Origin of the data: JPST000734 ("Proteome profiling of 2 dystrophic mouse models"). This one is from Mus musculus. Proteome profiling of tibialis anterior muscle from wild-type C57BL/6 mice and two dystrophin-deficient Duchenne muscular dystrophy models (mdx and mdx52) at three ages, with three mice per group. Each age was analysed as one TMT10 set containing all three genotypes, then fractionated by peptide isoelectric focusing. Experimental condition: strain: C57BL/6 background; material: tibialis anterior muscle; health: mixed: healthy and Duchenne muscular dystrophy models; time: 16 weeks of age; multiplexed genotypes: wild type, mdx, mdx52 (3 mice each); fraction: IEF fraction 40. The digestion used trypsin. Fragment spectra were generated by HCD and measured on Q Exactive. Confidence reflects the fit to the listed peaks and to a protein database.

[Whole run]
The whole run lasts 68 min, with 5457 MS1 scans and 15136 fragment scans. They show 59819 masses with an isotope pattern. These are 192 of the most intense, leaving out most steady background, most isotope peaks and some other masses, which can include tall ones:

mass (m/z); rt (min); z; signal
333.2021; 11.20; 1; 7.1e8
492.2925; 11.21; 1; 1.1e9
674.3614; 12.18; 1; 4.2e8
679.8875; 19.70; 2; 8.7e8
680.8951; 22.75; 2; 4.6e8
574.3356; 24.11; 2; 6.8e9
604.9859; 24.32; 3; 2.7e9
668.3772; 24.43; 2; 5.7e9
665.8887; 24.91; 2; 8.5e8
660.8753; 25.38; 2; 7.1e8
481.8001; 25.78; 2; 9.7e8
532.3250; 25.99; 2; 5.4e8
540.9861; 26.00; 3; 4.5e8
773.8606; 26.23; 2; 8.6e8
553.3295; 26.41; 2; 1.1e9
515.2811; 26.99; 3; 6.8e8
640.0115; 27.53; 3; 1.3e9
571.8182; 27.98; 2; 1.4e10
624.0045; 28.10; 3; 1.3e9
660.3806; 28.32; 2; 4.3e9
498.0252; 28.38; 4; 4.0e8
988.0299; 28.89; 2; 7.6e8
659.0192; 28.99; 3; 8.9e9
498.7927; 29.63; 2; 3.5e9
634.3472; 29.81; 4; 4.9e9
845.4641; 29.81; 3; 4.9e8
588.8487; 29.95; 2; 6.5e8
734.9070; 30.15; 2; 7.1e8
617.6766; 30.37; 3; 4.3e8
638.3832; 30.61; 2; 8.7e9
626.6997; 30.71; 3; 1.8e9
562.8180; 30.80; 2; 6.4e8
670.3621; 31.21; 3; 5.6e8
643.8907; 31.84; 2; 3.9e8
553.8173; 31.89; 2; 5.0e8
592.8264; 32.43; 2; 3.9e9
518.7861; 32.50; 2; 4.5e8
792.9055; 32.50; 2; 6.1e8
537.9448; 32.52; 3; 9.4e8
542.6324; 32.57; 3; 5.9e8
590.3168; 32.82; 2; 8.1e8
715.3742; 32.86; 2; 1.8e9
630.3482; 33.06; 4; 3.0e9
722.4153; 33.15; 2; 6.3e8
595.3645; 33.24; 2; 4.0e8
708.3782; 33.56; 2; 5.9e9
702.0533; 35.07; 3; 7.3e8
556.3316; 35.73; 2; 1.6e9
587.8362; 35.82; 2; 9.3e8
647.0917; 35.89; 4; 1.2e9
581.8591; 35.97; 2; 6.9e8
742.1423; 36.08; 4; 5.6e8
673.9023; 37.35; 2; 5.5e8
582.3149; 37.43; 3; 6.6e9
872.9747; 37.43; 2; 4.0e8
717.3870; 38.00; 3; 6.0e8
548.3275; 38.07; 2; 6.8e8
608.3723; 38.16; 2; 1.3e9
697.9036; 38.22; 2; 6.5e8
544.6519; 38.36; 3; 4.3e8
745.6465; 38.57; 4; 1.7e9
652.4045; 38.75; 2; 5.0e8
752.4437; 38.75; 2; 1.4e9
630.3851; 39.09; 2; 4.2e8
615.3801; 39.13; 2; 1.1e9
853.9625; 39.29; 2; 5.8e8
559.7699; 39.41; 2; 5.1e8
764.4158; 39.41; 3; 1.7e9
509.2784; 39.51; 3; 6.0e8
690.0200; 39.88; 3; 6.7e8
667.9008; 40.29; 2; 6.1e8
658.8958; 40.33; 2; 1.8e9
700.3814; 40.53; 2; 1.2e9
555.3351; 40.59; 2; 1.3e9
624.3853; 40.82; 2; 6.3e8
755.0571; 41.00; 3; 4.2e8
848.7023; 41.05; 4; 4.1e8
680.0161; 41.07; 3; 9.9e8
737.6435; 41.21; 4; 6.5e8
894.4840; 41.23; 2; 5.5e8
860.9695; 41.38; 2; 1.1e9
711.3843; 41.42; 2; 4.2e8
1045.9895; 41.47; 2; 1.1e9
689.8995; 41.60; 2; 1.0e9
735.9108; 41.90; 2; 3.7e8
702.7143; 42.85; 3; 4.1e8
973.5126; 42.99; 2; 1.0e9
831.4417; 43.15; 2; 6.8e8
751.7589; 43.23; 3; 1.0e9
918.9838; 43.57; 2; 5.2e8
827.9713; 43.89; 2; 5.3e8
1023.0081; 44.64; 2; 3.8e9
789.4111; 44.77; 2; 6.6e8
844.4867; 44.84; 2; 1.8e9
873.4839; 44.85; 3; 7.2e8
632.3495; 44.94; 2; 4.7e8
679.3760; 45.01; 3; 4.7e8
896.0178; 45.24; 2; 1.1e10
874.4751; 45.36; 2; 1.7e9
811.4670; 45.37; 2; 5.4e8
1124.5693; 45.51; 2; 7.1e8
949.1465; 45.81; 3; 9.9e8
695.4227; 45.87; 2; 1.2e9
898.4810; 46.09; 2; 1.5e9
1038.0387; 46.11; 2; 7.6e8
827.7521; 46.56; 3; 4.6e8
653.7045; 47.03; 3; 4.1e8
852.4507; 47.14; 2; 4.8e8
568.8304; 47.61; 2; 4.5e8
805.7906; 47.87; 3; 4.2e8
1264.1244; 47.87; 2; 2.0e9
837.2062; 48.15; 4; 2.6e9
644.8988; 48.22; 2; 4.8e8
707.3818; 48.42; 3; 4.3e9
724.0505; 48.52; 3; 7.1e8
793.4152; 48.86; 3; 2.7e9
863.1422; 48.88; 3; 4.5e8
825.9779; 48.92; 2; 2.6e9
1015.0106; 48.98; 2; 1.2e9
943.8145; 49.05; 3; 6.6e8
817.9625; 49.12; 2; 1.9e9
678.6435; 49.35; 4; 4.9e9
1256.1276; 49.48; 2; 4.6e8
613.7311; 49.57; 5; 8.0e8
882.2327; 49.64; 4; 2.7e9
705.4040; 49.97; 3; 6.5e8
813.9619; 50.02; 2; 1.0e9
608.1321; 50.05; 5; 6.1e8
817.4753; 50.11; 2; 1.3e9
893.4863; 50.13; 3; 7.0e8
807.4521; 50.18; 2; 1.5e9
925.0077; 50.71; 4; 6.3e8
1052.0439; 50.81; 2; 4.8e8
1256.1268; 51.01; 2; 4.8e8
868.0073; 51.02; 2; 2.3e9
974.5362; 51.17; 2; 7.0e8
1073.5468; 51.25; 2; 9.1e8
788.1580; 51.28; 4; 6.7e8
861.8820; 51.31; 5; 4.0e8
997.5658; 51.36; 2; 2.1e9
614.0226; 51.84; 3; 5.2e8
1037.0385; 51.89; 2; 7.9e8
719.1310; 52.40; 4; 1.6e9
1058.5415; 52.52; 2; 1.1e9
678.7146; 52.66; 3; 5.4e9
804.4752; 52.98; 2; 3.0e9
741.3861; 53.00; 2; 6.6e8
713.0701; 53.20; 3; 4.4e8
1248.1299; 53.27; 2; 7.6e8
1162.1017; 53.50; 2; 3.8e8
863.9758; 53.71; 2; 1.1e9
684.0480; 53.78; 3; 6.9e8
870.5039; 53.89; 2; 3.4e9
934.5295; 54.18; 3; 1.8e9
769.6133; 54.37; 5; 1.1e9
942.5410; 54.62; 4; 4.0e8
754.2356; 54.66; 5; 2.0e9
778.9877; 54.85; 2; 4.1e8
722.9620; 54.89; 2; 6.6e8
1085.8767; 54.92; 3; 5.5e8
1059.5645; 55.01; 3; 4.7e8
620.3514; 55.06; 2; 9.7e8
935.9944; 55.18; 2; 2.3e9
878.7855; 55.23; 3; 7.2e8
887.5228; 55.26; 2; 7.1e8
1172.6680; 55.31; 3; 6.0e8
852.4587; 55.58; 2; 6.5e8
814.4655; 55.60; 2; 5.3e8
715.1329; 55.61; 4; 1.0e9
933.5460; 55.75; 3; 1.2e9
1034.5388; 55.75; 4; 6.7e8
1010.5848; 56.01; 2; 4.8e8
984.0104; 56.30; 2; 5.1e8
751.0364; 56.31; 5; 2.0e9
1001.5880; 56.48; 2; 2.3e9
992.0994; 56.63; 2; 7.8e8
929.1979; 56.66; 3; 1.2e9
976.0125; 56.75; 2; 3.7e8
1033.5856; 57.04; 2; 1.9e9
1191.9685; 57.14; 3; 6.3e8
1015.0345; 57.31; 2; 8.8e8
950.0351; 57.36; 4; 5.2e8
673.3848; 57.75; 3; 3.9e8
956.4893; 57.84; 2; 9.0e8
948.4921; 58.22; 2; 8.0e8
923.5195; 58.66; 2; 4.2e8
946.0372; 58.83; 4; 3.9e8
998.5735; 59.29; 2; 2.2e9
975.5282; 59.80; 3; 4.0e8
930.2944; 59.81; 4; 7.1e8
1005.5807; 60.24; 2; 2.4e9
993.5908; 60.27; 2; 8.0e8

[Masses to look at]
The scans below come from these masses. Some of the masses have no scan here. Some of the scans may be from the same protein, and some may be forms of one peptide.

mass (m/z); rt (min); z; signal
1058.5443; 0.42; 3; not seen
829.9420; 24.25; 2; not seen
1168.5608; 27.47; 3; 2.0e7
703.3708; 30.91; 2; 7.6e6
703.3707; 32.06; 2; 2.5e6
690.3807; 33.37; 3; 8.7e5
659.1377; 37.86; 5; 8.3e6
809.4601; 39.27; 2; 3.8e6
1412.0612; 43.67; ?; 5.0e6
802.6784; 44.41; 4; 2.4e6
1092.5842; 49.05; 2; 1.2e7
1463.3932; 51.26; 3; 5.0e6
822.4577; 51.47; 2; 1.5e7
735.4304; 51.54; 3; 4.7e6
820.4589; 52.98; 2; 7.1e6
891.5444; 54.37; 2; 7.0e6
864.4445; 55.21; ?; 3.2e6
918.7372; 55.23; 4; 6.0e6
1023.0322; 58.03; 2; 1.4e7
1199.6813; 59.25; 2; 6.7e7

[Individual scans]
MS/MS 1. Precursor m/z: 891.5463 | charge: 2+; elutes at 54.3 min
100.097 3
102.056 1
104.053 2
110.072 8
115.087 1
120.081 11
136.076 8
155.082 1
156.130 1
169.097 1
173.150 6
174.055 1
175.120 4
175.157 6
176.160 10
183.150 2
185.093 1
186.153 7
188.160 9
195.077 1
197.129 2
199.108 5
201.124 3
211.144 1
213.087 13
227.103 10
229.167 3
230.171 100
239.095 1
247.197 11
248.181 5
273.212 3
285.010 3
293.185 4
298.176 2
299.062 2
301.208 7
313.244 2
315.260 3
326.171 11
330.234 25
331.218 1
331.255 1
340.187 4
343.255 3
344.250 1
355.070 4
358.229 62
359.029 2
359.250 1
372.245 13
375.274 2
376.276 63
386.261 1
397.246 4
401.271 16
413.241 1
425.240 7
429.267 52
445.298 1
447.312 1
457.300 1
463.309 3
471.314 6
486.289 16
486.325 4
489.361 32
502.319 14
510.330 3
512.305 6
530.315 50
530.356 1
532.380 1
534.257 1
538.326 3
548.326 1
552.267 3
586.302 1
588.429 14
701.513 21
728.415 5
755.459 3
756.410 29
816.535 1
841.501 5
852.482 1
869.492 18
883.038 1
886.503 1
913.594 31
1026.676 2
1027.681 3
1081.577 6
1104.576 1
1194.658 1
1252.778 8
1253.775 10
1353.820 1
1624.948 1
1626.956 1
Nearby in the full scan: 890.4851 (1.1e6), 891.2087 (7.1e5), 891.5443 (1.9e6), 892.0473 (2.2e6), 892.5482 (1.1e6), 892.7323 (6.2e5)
Proposed peptide: [TMT6plex]-QATPEIPDIVLK[TMT6plex]
Confidence in the match: almost certain
Interpreted peaks:
* 102.056 = imm(E)
* 183.150 = IP-CO internal
* 185.093 = PD-CO internal
* 199.108 = TP internal
* 211.144 = IP internal
* 213.087 = PD internal
* 227.103 = PE internal
* 230.171 = cleaved tag
* 326.171 = IPD internal
* 330.234 = a1+
* 340.187 = PEI internal
* 358.229 = b1+
* 359.250 = y1-NH3+
* 376.276 = y1+
* 401.271 = a2+
* 425.240 = PDIV internal
* 429.267 = b2+
* 457.300 = y6++
* 489.361 = y2+
* 502.319 = a3+
* 512.305 = b3-H2O+
* 530.315 = b3+
* 538.326 = PDIVL internal
* 552.267 = PEIPD internal
* 588.429 = y3+
* 701.513 = y4+
* 728.415 = a5+
* 756.410 = b5+
* 816.535 = y5+
* 841.501 = a6+
* 869.492 = b6+
* 883.038 = parent-NH3++
* 913.594 = y6+
* 1026.676 = y7+
* 1081.577 = b8+
* 1194.658 = b9+
* 1252.778 = y9+
* 1253.775 = y9+ 13C
* 1353.820 = y10+

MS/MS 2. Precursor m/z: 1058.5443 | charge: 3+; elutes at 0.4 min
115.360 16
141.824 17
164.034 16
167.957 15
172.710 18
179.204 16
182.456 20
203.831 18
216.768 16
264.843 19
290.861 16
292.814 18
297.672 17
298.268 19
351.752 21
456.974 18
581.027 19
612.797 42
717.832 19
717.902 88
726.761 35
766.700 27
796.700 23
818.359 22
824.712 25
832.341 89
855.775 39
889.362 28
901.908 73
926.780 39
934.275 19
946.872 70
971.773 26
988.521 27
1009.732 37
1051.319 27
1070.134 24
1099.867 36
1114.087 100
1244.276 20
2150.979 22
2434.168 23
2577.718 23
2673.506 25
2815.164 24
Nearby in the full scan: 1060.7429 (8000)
Proposed peptide: no confident match

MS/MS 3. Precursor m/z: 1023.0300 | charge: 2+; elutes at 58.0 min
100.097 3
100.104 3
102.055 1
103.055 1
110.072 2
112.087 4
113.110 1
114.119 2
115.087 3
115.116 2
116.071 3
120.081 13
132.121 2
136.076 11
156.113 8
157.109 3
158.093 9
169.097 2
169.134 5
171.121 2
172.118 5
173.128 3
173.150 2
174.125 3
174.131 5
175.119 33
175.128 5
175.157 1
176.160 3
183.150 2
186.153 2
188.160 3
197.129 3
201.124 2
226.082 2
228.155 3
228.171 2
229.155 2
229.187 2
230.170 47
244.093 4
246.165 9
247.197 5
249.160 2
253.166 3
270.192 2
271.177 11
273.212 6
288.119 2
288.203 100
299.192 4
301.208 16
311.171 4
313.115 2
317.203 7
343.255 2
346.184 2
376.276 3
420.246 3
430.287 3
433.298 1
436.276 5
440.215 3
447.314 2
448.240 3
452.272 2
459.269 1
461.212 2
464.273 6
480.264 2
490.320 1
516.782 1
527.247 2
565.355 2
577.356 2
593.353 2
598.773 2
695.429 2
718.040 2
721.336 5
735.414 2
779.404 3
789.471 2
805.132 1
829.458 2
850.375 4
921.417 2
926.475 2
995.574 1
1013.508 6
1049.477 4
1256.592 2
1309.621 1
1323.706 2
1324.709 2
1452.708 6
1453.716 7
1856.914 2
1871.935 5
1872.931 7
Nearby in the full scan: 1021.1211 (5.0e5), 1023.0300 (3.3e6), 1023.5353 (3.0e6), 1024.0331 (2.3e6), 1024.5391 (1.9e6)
Proposed peptide: [TMT6plex]-AYLP[Oxidation]VNESFGFTADLR
Confidence in the match: about even
Interpreted peaks:
* 102.055 = imm(E)
* 112.087 = imm(R-NH3)
* 120.081 = imm(F)
* 136.076 = imm(Y)
* 157.109 = y1-H2O+
* 158.093 = y1-NH3+
* 175.119 = y1+
* 226.082 = NE-H2O internal
* 230.170 = cleaved tag
* 244.093 = NE internal
* 270.192 = y2-H2O+
* 271.177 = y2-NH3+
* 273.212 = a1+
* 288.119 = TAD internal
* 288.203 = y2+
* 301.208 = b1+
* 436.276 = a2+
* 464.273 = b2+
* 577.356 = b3+
* 779.404 = y7+
* 789.471 = b5+
* 926.475 = y8+
* 1013.508 = y9+
* 1256.592 = y11+
* 1453.716 = b11-NH3+

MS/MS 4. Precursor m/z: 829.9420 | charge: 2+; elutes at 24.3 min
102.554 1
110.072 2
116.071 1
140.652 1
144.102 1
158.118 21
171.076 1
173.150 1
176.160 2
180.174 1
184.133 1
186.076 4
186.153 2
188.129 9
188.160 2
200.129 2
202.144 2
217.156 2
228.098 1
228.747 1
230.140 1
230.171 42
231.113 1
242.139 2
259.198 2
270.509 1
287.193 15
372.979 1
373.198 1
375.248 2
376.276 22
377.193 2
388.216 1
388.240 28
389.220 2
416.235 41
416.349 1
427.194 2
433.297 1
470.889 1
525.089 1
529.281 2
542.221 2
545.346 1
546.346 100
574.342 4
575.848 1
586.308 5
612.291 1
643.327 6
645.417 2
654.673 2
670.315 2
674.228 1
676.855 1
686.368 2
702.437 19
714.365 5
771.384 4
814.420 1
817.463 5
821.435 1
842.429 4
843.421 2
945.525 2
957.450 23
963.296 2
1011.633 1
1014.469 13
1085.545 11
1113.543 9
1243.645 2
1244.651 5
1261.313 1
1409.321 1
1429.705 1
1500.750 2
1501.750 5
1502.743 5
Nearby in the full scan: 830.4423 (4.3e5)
Proposed peptide: [TMT6plex]-GEP[Oxidation]GGAGADGVP[Oxidation]GK[TMT6plex]
Confidence in the match: highly likely
Interpreted peaks:
* 171.076 = P[Oxidation]G internal
* 228.098 = P[Oxidation]GG internal
* 230.171 = cleaved tag
* 259.198 = a1+
* 287.193 = b1+
* 376.276 = y1+
* 388.240 = a2+
* 416.235 = b2+
* 427.194 = P[Oxidation]GGAGA internal
* 433.297 = y2+
* 529.281 = b3+
* 546.346 = y3+
* 586.308 = b4+
* 643.327 = b5+
* 645.417 = y4+
* 686.368 = a6+
* 702.437 = y5+
* 714.365 = b6+
* 771.384 = b7+
* 817.463 = y6+
* 821.435 = parent-NH3++
* 842.429 = b8+
* 945.525 = y8+
* 957.450 = b9+
* 1014.469 = b10+
* 1085.545 = a11+
* 1113.543 = b11+
* 1243.645 = y12+

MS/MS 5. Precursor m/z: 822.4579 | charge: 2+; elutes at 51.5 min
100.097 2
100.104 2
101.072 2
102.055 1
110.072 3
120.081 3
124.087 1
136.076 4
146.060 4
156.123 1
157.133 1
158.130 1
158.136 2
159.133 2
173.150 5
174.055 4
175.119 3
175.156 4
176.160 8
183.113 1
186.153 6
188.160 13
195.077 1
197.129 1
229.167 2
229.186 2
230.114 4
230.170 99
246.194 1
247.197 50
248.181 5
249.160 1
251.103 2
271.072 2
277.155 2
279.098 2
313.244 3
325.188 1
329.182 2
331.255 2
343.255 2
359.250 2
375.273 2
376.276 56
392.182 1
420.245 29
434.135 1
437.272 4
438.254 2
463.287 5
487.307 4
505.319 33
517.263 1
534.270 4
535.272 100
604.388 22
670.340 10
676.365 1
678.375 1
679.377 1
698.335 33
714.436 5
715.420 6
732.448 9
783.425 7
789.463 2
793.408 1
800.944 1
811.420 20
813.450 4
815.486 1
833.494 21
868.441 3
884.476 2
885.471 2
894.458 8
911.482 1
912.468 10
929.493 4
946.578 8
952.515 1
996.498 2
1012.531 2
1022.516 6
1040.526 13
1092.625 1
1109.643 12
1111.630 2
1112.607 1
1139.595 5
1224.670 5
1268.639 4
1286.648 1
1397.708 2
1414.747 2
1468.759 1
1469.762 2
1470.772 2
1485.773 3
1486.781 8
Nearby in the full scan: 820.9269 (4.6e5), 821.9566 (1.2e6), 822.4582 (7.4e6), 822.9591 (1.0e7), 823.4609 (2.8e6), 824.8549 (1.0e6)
Proposed peptide: [TMT6plex]-W[Trp->Kynurenin]DYLTQVEK[TMT6plex]
Confidence in the match: highly likely
Interpreted peaks:
* 101.072 = imm(Q)
* 102.055 = imm(E)
* 136.076 = imm(Y)
* 230.114 = TQ internal
* 230.170 = cleaved tag
* 249.160 = YL-CO internal
* 251.103 = DY-CO internal
* 277.155 = YL internal
* 279.098 = DY internal
* 329.182 = TQV internal
* 359.250 = y1-NH3+
* 376.276 = y1+
* 392.182 = DYL internal
* 420.245 = b1+
* 487.307 = y2-H2O+
* 505.319 = y2+
* 517.263 = b2-H2O+
* 535.272 = b2+
* 604.388 = y3+
* 670.340 = a3+
* 698.335 = b3+
* 714.436 = y4-H2O+
* 715.420 = y4-NH3+
* 732.448 = y4+
* 783.425 = a4+
* 793.408 = b4-H2O+
* 811.420 = b4+
* 813.450 = parent-H2O++
* 815.486 = y5-H2O+
* 833.494 = y5+
* 884.476 = a5+
* 894.458 = b5-H2O+
* 912.468 = b5+
* 946.578 = y6+
* 1012.531 = a6+
* 1022.516 = b6-H2O+
* 1040.526 = b6+
* 1092.625 = y7-NH3+
* 1109.643 = y7+
* 1139.595 = b7+
* 1224.670 = y8+
* 1268.639 = b8+

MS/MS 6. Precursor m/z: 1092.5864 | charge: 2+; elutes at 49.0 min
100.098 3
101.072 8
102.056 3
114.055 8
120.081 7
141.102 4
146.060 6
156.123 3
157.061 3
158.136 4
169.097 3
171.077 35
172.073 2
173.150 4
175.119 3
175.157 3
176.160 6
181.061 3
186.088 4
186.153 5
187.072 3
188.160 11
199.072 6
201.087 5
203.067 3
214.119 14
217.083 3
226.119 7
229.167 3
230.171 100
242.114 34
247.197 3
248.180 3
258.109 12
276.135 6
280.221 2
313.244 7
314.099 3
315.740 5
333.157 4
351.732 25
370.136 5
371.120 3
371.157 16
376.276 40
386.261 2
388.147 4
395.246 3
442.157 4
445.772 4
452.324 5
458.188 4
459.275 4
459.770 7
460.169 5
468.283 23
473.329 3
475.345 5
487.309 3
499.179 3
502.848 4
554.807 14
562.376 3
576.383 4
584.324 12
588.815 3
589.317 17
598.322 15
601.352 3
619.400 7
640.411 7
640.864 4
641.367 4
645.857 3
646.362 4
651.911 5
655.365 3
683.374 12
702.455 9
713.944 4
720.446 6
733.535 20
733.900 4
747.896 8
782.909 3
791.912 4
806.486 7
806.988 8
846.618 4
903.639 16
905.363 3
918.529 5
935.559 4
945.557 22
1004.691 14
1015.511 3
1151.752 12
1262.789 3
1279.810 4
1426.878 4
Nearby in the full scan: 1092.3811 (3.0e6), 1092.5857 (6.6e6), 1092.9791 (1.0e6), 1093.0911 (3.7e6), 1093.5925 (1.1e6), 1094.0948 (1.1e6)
Proposed peptide: [Acetyl]-AGAESDGQFQFTGIK[TMT6plex]K[TMT6plex]
Confidence in the match: almost certain
Interpreted peaks:
* 101.072 = imm(Q)
* 102.056 = imm(E)
* 114.055 = b1+
* 120.081 = imm(F)
* 171.077 = b2+
* 214.119 = a3+
* 230.171 = cleaved tag
* 242.114 = b3+
* 258.109 = GAE internal
* 333.157 = GQF internal
* 371.157 = b4+
* 376.276 = y1+
* 388.147 = SDGQ internal
* 458.188 = b5+
* 713.944 = y8++
* 733.535 = y2+
* 806.486 = y10++
* 806.988 = y10++ 13C
* 846.618 = y3+
* 903.639 = y4+
* 905.363 = b9+
* 1004.691 = y5+
* 1151.752 = y6+
* 1262.789 = y7-NH3+
* 1279.810 = y7+
* 1426.878 = y8+

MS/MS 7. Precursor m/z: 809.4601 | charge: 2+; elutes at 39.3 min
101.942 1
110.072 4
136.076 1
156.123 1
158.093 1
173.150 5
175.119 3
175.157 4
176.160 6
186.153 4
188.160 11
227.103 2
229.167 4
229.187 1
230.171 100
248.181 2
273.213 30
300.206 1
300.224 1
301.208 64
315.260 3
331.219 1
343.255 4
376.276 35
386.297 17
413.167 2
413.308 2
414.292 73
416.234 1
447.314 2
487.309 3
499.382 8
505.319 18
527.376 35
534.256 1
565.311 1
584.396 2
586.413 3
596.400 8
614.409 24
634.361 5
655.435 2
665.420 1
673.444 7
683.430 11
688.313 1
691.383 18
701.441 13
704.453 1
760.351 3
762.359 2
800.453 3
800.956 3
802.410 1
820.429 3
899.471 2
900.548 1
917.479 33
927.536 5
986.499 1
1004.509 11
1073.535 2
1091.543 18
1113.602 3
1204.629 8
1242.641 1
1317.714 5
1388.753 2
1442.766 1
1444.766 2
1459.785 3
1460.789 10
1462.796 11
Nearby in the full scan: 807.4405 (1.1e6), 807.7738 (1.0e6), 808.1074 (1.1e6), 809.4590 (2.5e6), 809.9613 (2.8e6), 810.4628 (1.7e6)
Proposed peptide: [TMT6plex]-ALLSSPEGEEK[TMT6plex]
Confidence in the match: almost certain
Interpreted peaks:
* 227.103 = PE internal
* 230.171 = cleaved tag
* 273.213 = a1+
* 301.208 = b1+
* 376.276 = y1+
* 386.297 = a2+
* 413.167 = PEGE internal
* 414.292 = b2+
* 487.309 = y2-H2O+
* 499.382 = a3+
* 505.319 = y2+
* 527.376 = b3+
* 586.413 = a4+
* 596.400 = b4-H2O+
* 614.409 = b4+
* 634.361 = y3+
* 673.444 = a5+
* 683.430 = b5-H2O+
* 691.383 = y4+
* 701.441 = b5+
* 800.453 = parent-H2O++
* 800.956 = parent-H2O++ 13C
* 802.410 = y5-H2O+
* 820.429 = y5+
* 899.471 = y6-H2O+
* 917.479 = y6+
* 927.536 = b7+
* 986.499 = y7-H2O+
* 1004.509 = y7+
* 1073.535 = y8-H2O+
* 1091.543 = y8+
* 1113.602 = b9+
* 1204.629 = y9+
* 1242.641 = b10+
* 1317.714 = y10+

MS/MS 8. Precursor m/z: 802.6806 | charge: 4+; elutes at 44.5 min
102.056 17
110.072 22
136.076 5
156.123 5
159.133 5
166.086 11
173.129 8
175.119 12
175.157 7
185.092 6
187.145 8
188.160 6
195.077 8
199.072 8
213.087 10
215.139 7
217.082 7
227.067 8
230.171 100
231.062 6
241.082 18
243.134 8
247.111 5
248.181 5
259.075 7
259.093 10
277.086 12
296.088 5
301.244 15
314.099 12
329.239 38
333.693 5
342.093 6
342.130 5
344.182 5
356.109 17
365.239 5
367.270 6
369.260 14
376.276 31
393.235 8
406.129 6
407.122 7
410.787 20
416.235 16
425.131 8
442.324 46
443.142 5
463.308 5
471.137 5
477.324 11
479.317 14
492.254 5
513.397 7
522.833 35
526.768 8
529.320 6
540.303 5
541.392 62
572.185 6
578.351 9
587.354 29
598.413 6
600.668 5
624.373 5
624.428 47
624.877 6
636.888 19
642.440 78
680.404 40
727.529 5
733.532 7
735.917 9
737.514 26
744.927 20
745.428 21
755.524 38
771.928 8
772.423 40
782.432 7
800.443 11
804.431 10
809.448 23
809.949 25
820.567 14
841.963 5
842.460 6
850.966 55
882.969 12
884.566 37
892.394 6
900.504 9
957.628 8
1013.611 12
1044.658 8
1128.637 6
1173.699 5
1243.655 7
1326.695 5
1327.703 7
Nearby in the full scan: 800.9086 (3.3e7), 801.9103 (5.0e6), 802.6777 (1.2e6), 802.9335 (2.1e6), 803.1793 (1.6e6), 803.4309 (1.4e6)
Proposed peptide: [TMT6plex]-VLVTIEEDDTVM[Oxidation]EESVESHSK[TMT6plex]K[TMT6plex]
Confidence in the match: almost certain
Interpreted peaks:
* 102.056 = imm(E)
* 110.072 = imm(H)
* 187.145 = TI-CO internal
* 199.072 = DT-H2O internal
* 215.139 = TI internal
* 217.082 = DT internal
* 230.171 = cleaved tag
* 231.062 = DD internal
* 241.082 = EE-H2O internal
* 243.134 = IE internal
* 247.111 = VM[Oxidation] internal
* 259.075 = M[Oxidation]E-H2O internal
* 259.093 = EE internal
* 277.086 = M[Oxidation]E internal
* 301.244 = a1+
* 329.239 = b1+
* 344.182 = TIE internal
* 367.270 = y2++
* 376.276 = y1+
* 406.129 = M[Oxidation]EE internal
* 410.787 = y3++
* 442.324 = b2+
* 479.317 = y4++
* 513.397 = a3+
* 522.833 = y5++
* 541.392 = b3+
* 578.351 = y6-H2O++
* 587.354 = y6++
* 624.428 = b4-H2O+
* 636.888 = y7++
* 642.440 = b4+
* 680.404 = y8++
* 727.529 = a5+
* 733.532 = y2+
* 735.917 = y9-H2O++
* 737.514 = b5-H2O+
* 744.927 = y9++
* 745.428 = y9++ 13C
* 755.524 = b5+
* 800.443 = y10-H2O++
* 809.448 = y10++
* 809.949 = y10++ 13C
* 820.567 = y3+
* 850.966 = y11-CH4SO++
* 882.969 = y11++
* 884.566 = b6+
* 957.628 = y4+
* 1013.611 = b7+
* 1044.658 = y5+
* 1128.637 = b8+
* 1173.699 = y6+
* 1243.655 = b9+
* 1326.695 = b10-H2O+
* 1327.703 = b10-H2O+ 13C

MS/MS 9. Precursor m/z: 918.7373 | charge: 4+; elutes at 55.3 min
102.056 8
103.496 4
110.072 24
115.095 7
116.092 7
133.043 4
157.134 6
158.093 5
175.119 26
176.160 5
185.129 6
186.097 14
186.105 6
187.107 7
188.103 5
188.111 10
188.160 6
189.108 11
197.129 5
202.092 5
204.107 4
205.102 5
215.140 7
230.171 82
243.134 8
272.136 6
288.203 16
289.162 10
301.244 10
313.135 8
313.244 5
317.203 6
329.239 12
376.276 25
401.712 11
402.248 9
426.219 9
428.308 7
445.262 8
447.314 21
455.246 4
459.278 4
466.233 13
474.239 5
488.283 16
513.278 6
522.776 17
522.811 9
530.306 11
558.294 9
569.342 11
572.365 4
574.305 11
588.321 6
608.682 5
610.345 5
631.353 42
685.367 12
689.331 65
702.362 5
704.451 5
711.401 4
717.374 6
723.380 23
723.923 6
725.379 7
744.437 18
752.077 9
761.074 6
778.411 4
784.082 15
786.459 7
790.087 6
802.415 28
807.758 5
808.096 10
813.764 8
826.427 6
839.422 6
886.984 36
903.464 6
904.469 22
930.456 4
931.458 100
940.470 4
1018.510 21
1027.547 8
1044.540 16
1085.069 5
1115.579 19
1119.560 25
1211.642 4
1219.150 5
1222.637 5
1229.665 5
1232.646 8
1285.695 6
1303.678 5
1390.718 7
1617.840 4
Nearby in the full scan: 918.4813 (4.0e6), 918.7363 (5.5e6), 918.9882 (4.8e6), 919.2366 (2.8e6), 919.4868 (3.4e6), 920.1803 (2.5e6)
Proposed peptide: [TMT6plex]-SQEDLEIALTHK[TMT6plex]DDNISALTNC[Carbamidomethyl]ITQLNR via the M+1 peak
Confidence in the match: almost certain
Interpreted peaks:
* 102.056 = imm(E)
* 110.072 = imm(H)
* 133.043 = imm(C(cam))
* 157.134 = IA-CO internal
* 158.093 = y1-NH3+
* 175.119 = y1+
* 185.129 = IA internal
* 197.129 = LT-H2O internal
* 215.140 = LT internal
* 230.171 = cleaved tag
* 243.134 = LE internal
* 272.136 = y2-NH3+
* 289.162 = y2+
* 317.203 = b1+
* 402.248 = y3+
* 445.262 = b2+
* 513.278 = y4-NH3+
* 530.306 = y4+
* 574.305 = b3+
* 588.321 = K[TMT6plex]DD internal
* 608.682 = b12+++
* 631.353 = y5+
* 685.367 = b14+++
* 689.331 = b4+
* 702.362 = K[TMT6plex]DDN internal
* 711.401 = THK[TMT6plex]D internal
* 723.380 = b15+++
* 725.379 = b11-NH3++
* 744.437 = y6+
* 761.074 = b16+++
* 790.087 = b17+++
* 802.415 = b5+
* 813.764 = b18+++
* 903.464 = a6+
* 904.469 = y7+
* 931.458 = b6+
* 1018.510 = y8+
* 1027.547 = b14++
* 1044.540 = b7+
* 1115.579 = b8+
* 1119.560 = y9+
* 1211.642 = b9-NH3+
* 1232.646 = y10+
* 1303.678 = y11+
* 1390.718 = y12+
* 1617.840 = y14+

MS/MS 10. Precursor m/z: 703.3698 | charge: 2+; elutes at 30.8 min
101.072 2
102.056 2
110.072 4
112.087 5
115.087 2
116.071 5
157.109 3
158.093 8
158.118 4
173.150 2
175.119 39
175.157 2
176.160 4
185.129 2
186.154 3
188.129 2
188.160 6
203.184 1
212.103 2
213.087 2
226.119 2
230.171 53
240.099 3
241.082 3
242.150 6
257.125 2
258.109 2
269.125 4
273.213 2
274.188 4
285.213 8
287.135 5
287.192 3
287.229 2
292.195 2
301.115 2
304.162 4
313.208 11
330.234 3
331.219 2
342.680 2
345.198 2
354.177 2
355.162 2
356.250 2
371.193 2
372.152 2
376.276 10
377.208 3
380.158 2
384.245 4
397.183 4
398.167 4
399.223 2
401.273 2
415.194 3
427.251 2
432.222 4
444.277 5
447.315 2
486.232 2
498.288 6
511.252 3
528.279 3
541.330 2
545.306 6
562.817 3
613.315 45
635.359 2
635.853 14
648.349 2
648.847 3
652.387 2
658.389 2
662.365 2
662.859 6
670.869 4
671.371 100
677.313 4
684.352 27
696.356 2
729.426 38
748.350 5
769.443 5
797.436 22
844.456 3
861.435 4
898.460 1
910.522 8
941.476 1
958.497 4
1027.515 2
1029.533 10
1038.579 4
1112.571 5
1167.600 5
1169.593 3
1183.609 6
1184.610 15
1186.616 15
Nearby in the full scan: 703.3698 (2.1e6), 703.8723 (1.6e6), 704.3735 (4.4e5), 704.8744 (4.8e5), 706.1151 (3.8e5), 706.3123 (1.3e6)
Proposed peptide: [TMT6plex]-M[Oxidation]ANDAILQER
Confidence in the match: almost certain
Interpreted peaks:
* 101.072 = imm(Q)
* 102.056 = imm(E)
* 112.087 = imm(R-NH3)
* 157.109 = y1-H2O+
* 158.093 = y1-NH3+
* 175.119 = y1+
* 230.171 = cleaved tag
* 287.135 = y2-NH3+
* 301.115 = AND internal
* 304.162 = y2+
* 371.193 = LQE internal
* 372.152 = ANDA internal
* 377.208 = b1+
* 384.245 = b2-CH4SO+
* 415.194 = y3-NH3+
* 432.222 = y3+
* 498.288 = b3-CH4SO+
* 528.279 = y4-NH3+
* 545.306 = y4+
* 613.315 = b4-CH4SO+
* 658.389 = y5+
* 671.371 = parent-CH4SO++
* 677.313 = b4+
* 684.352 = b5-CH4SO+
* 729.426 = y6+
* 748.350 = b5+
* 797.436 = b6-CH4SO+
* 844.456 = y7+
* 861.435 = b6+
* 910.522 = b7-CH4SO+
* 941.476 = y8-NH3+
* 958.497 = y8+
* 1029.533 = y9+
* 1038.579 = b8-CH4SO+

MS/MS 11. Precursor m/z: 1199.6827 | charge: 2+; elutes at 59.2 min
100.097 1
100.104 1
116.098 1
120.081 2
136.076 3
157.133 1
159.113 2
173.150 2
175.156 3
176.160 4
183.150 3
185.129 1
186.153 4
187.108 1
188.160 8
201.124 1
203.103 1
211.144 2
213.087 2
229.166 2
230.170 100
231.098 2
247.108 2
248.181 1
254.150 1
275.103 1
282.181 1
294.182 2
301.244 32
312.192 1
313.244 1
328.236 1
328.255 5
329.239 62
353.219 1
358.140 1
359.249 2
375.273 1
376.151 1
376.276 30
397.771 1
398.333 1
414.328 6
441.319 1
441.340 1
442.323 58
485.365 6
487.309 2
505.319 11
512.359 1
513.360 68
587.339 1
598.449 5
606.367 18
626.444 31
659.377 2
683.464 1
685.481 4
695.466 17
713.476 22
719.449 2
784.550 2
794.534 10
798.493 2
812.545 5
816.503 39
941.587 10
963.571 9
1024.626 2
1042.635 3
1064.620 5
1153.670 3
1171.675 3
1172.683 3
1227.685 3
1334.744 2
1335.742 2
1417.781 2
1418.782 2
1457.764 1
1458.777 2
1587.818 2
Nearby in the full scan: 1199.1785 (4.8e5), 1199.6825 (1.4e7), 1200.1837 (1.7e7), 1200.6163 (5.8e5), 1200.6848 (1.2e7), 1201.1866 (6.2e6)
Proposed peptide: [TMT6plex]-VLALSVETEYTFPLTEK[TMT6plex]
Confidence in the match: almost certain
Interpreted peaks:
* 120.081 = imm(F)
* 136.076 = imm(Y)
* 157.133 = LA-CO internal
* 159.113 = SV-CO internal
* 183.150 = PL-CO internal
* 185.129 = LA internal
* 187.108 = SV internal
* 201.124 = LS internal
* 203.103 = ET-CO internal
* 211.144 = PL internal
* 213.087 = ET-H2O internal
* 230.170 = cleaved tag
* 231.098 = ET internal
* 294.182 = PLT-H2O internal
* 301.244 = a1+
* 312.192 = PLT internal
* 329.239 = b1+
* 359.249 = y1-NH3+
* 376.276 = y1+
* 414.328 = a2+
* 442.323 = b2+
* 485.365 = a3+
* 487.309 = y2-H2O+
* 505.319 = y2+
* 513.360 = b3+
* 598.449 = a4+
* 606.367 = y3+
* 626.444 = b4+
* 685.481 = a5+
* 695.466 = b5-H2O+
* 713.476 = b5+
* 719.449 = y4+
* 784.550 = a6+
* 794.534 = b6-H2O+
* 798.493 = y5-H2O+
* 812.545 = b6+
* 816.503 = y5+
* 941.587 = b7+
* 963.571 = y6+
* 1024.626 = b8-H2O+
* 1042.635 = b8+
* 1064.620 = y7+
* 1153.670 = b9-H2O+
* 1171.675 = b9+
* 1172.683 = b9+ 13C
* 1227.685 = y8+
* 1334.744 = b10+
* 1335.742 = b10+ 13C
* 1417.781 = b11-H2O+
* 1418.782 = b11-H2O+ 13C
* 1457.764 = y10+

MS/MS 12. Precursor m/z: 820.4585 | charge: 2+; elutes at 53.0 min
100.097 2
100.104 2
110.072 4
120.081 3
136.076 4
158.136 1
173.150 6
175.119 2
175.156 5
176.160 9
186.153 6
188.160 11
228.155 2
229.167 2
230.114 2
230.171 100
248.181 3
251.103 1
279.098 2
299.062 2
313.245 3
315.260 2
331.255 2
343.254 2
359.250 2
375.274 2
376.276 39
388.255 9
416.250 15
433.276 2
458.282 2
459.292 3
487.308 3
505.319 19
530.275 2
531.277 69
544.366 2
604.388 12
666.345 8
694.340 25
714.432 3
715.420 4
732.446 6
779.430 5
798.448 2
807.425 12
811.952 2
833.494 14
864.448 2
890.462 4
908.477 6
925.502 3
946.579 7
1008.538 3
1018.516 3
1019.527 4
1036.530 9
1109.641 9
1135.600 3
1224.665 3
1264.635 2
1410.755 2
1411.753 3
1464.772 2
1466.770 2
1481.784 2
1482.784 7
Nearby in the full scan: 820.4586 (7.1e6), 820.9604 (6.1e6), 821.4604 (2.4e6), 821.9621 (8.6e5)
Relative to scan 5, the neutral mass is about 4.00 Da lighter. The peaks in common include that scan's y1+, y2+, y3+, y4+, y5+, y6+, y7+ and y8+. Moved by the same mass: scan 5's b1+ to 416.250, b2+ to 531.277, b3+ to 694.340, b4+ to 807.425, b5+ to 908.477.
Proposed peptide: [TMT6plex]-WDYLTQVEK[TMT6plex]
Confidence in the match: almost certain
Interpreted peaks:
* 136.076 = imm(Y)
* 230.114 = TQ internal
* 230.171 = cleaved tag
* 251.103 = DY-CO internal
* 279.098 = DY internal
* 359.250 = y1-NH3+
* 376.276 = y1+
* 388.255 = a1+
* 416.250 = b1+
* 487.308 = y2-H2O+
* 505.319 = y2+
* 531.277 = b2+
* 604.388 = y3+
* 666.345 = a3+
* 694.340 = b3+
* 714.432 = y4-H2O+
* 715.420 = y4-NH3+
* 732.446 = y4+
* 779.430 = a4+
* 807.425 = b4+
* 811.952 = parent-NH3++
* 833.494 = y5+
* 890.462 = b5-H2O+
* 908.477 = b5+
* 946.579 = y6+
* 1008.538 = a6+
* 1018.516 = b6-H2O+
* 1019.527 = b6-H2O+ 13C
* 1036.530 = b6+
* 1109.641 = y7+
* 1135.600 = b7+
* 1224.665 = y8+
* 1264.635 = b8+

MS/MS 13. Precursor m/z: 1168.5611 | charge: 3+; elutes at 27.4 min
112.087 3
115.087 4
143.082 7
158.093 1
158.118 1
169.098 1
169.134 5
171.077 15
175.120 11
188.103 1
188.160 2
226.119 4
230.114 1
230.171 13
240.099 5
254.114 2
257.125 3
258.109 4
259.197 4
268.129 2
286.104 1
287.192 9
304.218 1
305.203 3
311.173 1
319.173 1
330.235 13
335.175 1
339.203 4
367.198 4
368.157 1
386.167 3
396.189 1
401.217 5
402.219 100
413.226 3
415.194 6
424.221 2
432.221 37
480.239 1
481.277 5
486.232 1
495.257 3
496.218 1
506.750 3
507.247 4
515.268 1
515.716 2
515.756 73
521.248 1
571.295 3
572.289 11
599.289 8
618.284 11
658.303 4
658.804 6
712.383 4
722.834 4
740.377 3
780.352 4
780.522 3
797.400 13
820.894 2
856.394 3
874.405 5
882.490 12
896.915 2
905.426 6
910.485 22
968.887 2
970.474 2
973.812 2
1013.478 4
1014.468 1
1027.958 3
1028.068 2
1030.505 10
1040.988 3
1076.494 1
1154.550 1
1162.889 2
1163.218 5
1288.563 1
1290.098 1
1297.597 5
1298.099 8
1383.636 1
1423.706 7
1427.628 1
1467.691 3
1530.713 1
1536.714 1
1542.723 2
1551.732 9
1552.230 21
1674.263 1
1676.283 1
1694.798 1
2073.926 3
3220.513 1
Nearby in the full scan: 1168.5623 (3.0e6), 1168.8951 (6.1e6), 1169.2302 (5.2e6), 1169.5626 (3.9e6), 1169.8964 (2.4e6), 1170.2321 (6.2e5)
Proposed peptide: [TMT6plex]-GDP[Oxidation]GPAGLP[Oxidation]GSQGAP[Oxidation]GTP[Oxidation]GPVGAP[Oxidation]GDAGQRGEP[Oxidation]GSR
Confidence in the match: more likely than not
Interpreted peaks:
* 112.087 = imm(R-NH3)
* 143.082 = P[Oxidation]G-CO internal
* 158.093 = y1-NH3+
* 169.098 = PA internal
* 171.077 = P[Oxidation]G internal
* 175.120 = y1+
* 226.119 = GPA internal
* 230.171 = cleaved tag
* 240.099 = P[Oxidation]GS-H2O internal
* 257.125 = QGA internal
* 258.109 = P[Oxidation]GS internal
* 259.197 = a1+
* 268.129 = P[Oxidation]GP internal
* 286.104 = DP[Oxidation]G internal
* 287.192 = b1+
* 311.173 = GPVG internal
* 319.173 = y3+
* 339.203 = PAGL internal
* 367.198 = P[Oxidation]GPV internal
* 386.167 = P[Oxidation]GSQ internal
* 396.189 = P[Oxidation]GPAG internal
* 402.219 = b2+
* 413.226 = AGQR internal
* 415.194 = y4-NH3+
* 424.221 = P[Oxidation]GPVG internal
* 432.221 = y4+
* 480.239 = y9++
* 495.257 = P[Oxidation]GPVGA internal
* 506.750 = y10-H2O++
* 507.247 = y10-NH3++
* 515.268 = b3+
* 515.756 = y10++
* 572.289 = b4+
* 618.284 = y6+
* 658.303 = y13++
* 658.804 = y13++ 13C
* 712.383 = a6+
* 740.377 = b6+
* 797.400 = b7+
* 882.490 = a8+
* 896.915 = y19-NH3++
* 905.426 = y19++
* 910.485 = b8+
* 1013.478 = y10-NH3+
* 1030.505 = y10+
* 1040.988 = y22++
* 1162.889 = parent-NH3+++
* 1163.218 = parent-NH3+++ 13C
* 1297.597 = y28++
* 1298.099 = y28++ 13C
* 1423.706 = b14+
* 1542.723 = y16+
* 1551.732 = y34++
* 1552.230 = y34++ 13C

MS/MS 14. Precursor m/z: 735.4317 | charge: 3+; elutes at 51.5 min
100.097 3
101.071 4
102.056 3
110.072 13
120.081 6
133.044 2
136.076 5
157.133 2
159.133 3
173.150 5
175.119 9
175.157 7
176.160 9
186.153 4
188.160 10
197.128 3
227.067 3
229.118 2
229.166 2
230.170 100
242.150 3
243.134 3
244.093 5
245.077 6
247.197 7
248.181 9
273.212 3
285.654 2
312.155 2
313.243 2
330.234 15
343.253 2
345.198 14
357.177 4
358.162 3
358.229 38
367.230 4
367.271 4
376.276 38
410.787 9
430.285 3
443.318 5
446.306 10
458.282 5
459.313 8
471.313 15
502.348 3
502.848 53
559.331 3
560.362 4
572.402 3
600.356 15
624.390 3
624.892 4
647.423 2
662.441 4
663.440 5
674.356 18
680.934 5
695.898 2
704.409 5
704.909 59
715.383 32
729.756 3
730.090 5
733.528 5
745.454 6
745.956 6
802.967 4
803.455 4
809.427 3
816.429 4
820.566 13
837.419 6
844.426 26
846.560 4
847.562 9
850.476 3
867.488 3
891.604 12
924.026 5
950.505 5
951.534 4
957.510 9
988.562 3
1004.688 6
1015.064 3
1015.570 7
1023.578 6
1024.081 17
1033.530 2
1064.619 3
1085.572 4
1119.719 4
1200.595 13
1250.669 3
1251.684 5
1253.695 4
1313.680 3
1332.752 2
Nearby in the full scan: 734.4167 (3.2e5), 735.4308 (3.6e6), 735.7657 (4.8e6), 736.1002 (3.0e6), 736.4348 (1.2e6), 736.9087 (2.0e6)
Proposed peptide: [TMT6plex]-QLEDELQDLASK[TMT6plex]K[TMT6plex]
Confidence in the match: almost certain
Interpreted peaks:
* 101.071 = imm(Q)
* 102.056 = imm(E)
* 227.067 = ED-H2O internal
* 229.118 = DL internal
* 230.170 = cleaved tag
* 242.150 = LQ internal
* 243.134 = LE internal
* 244.093 = QD internal
* 245.077 = ED internal
* 330.234 = a1+
* 357.177 = LQD internal
* 358.162 = LED internal
* 358.229 = b1+
* 367.271 = y2++
* 376.276 = y1+
* 410.787 = y3++
* 443.318 = a2+
* 446.306 = y4++
* 471.313 = b2+
* 502.848 = y5++
* 560.362 = y6++
* 600.356 = b3+
* 624.390 = y7++
* 624.892 = y7++ 13C
* 680.934 = y8++
* 715.383 = b4+
* 729.756 = parent-NH3+++
* 730.090 = parent-NH3+++ 13C
* 733.528 = y2+
* 745.454 = y9++
* 745.956 = y9++ 13C
* 802.967 = y10++
* 816.429 = a5+
* 820.566 = y3+
* 844.426 = b5+
* 867.488 = y11++
* 891.604 = y4+
* 924.026 = y12++
* 957.510 = b6+
* 1004.688 = y5+
* 1085.572 = b7+
* 1119.719 = y6+
* 1200.595 = b8+
* 1313.680 = b9+

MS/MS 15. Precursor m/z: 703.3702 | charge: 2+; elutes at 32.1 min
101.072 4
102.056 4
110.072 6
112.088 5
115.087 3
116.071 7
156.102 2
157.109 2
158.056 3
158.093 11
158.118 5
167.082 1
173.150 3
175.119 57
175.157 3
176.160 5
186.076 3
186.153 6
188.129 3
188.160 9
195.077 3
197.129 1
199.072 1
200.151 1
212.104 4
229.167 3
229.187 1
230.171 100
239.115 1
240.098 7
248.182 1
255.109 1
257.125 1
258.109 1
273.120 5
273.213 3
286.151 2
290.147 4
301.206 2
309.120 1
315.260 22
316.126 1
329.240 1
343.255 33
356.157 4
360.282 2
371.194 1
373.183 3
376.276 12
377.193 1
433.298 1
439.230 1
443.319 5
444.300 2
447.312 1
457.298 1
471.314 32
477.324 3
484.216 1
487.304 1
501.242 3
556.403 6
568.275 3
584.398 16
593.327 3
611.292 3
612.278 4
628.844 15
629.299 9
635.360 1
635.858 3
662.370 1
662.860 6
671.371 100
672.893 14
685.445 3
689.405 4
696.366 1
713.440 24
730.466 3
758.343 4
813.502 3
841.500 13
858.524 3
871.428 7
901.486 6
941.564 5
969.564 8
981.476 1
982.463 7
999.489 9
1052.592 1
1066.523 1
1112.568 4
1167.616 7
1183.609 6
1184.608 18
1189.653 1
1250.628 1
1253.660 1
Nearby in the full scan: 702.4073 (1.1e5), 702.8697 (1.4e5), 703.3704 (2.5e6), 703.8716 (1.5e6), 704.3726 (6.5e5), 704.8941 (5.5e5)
Proposed peptide: [TMT6plex]-LQLEQQM[Oxidation]DR
Confidence in the match: almost certain
Interpreted peaks:
* 101.072 = imm(Q)
* 102.056 = imm(E)
* 112.088 = imm(R-NH3)
* 157.109 = y1-H2O+
* 158.093 = y1-NH3+
* 175.119 = y1+
* 230.171 = cleaved tag
* 273.120 = y2-NH3+
* 290.147 = y2+
* 315.260 = a1+
* 343.255 = b1+
* 371.194 = QLE internal
* 373.183 = y3-CH4SO+
* 443.319 = a2+
* 471.314 = b2+
* 501.242 = y4-CH4SO+
* 556.403 = a3+
* 584.398 = b3+
* 629.299 = y5-CH4SO+
* 671.371 = parent-CH4SO++
* 685.445 = a4+
* 713.440 = b4+
* 758.343 = y6-CH4SO+
* 813.502 = a5+
* 841.500 = b5+
* 871.428 = y7-CH4SO+
* 941.564 = a6+
* 969.564 = b6+
* 999.489 = y8-CH4SO+
* 1052.592 = b7-CH4SO+
* 1167.616 = b8-CH4SO+

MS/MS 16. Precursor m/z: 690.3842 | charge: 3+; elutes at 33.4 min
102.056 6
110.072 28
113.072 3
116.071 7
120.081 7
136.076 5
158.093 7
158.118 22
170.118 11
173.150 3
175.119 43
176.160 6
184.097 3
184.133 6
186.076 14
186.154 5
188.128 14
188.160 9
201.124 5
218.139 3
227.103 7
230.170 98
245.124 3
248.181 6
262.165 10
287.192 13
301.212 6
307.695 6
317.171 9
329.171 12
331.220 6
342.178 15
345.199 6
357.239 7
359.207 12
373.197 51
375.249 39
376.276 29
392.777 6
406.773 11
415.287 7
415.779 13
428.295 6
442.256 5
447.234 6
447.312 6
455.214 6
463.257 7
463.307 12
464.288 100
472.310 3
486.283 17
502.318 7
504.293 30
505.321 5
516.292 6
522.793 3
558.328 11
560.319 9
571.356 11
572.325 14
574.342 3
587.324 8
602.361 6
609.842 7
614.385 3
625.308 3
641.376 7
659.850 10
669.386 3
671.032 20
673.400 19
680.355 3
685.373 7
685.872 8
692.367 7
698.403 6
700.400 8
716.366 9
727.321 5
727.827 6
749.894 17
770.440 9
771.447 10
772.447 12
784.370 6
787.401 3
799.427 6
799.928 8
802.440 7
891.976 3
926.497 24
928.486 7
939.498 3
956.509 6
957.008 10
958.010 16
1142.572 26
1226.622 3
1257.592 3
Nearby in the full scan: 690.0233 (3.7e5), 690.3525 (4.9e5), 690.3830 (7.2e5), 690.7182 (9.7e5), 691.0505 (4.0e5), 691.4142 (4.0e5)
Proposed peptide: [TMT6plex]-GPAK[TMT6plex]N[Deamidated]SEPEEVIPSR
Confidence in the match: almost certain
Interpreted peaks:
* 102.056 = imm(E)
* 158.093 = y1-NH3+
* 175.119 = y1+
* 230.170 = cleaved tag
* 245.124 = y2-NH3+
* 287.192 = b1+
* 342.178 = y3-NH3+
* 359.207 = y3+
* 406.773 = b4++
* 455.214 = PEEV internal
* 464.288 = b5++
* 571.356 = y5+
* 572.325 = b7++
* 685.373 = b9++
* 685.872 = b9++ 13C
* 700.400 = y6+
* 749.894 = b10++
* 799.427 = b11++
* 799.928 = b11++ 13C
* 891.976 = y14++
* 926.497 = y8+
* 939.498 = b14-NH3++
* 1142.572 = y10+
* 1257.592 = y11+

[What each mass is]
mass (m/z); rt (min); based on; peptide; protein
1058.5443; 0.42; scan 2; not assigned; -
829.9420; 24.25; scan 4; [TMT6plex]-GEP[Oxidation]GGAGADGVP[Oxidation]GK[TMT6plex]; Col3a1
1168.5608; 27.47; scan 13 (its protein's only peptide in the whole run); [TMT6plex]-GDP[Oxidation]GPAGLP[Oxidation]GSQGAP[Oxidation]GTP[Oxidation]GPVGAP[Oxidation]GDAGQRGEP[Oxidation]GSR (uncertain); Col5a2, if the peptide is right (rests on one peptide)
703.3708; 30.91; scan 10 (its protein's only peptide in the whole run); [TMT6plex]-M[Oxidation]ANDAILQER; Ncoa5 (rests on one peptide)
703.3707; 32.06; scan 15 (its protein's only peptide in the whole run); [TMT6plex]-LQLEQQM[Oxidation]DR; Pde4dip (rests on one peptide)
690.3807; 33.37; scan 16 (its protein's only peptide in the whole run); [TMT6plex]-GPAK[TMT6plex]N[Deamidated]SEPEEVIPSR; Yars1 (rests on one peptide)
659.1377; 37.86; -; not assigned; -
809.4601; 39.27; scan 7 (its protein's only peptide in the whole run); [TMT6plex]-ALLSSPEGEEK[TMT6plex]; Mycbp2 (rests on one peptide)
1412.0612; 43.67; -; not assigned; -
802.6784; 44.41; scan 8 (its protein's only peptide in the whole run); [TMT6plex]-VLVTIEEDDTVM[Oxidation]EESVESHSK[TMT6plex]K[TMT6plex]; Nans (rests on one peptide)
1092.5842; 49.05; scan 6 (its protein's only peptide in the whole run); [Acetyl]-AGAESDGQFQFTGIK[TMT6plex]K[TMT6plex]; Atp5mk (rests on one peptide)
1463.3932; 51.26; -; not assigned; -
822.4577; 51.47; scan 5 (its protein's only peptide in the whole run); [TMT6plex]-W[Trp->Kynurenin]DYLTQVEK[TMT6plex]; Cacybp (rests on one peptide)
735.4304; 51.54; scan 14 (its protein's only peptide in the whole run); [TMT6plex]-QLEDELQDLASK[TMT6plex]K[TMT6plex]; Cdc42bpb (rests on one peptide)
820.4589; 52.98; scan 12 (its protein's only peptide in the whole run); [TMT6plex]-WDYLTQVEK[TMT6plex]; Cacybp (rests on one peptide)
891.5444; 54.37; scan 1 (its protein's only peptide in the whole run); [TMT6plex]-QATPEIPDIVLK[TMT6plex]; Mia3 (rests on one peptide)
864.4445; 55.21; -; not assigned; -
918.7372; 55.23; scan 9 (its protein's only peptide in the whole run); [TMT6plex]-SQEDLEIALTHK[TMT6plex]DDNISALTNC[Carbamidomethyl]ITQLNR via the M+1 peak; Mia3 (rests on one peptide)
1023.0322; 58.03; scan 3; [TMT6plex]-AYLP[Oxidation]VNESFGFTADLR (only a guess); Eef2, if the peptide is right
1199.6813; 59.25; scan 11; [TMT6plex]-VLALSVETEYTFPLTEK[TMT6plex]; Rplp0

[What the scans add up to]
- Scans 1 and 9: 2 peptides of Transport and Golgi organization protein 1 homolog (Mia3, Q8BI84). These scans cover residues 886-897 and 1414-1441 of its 1930 residues.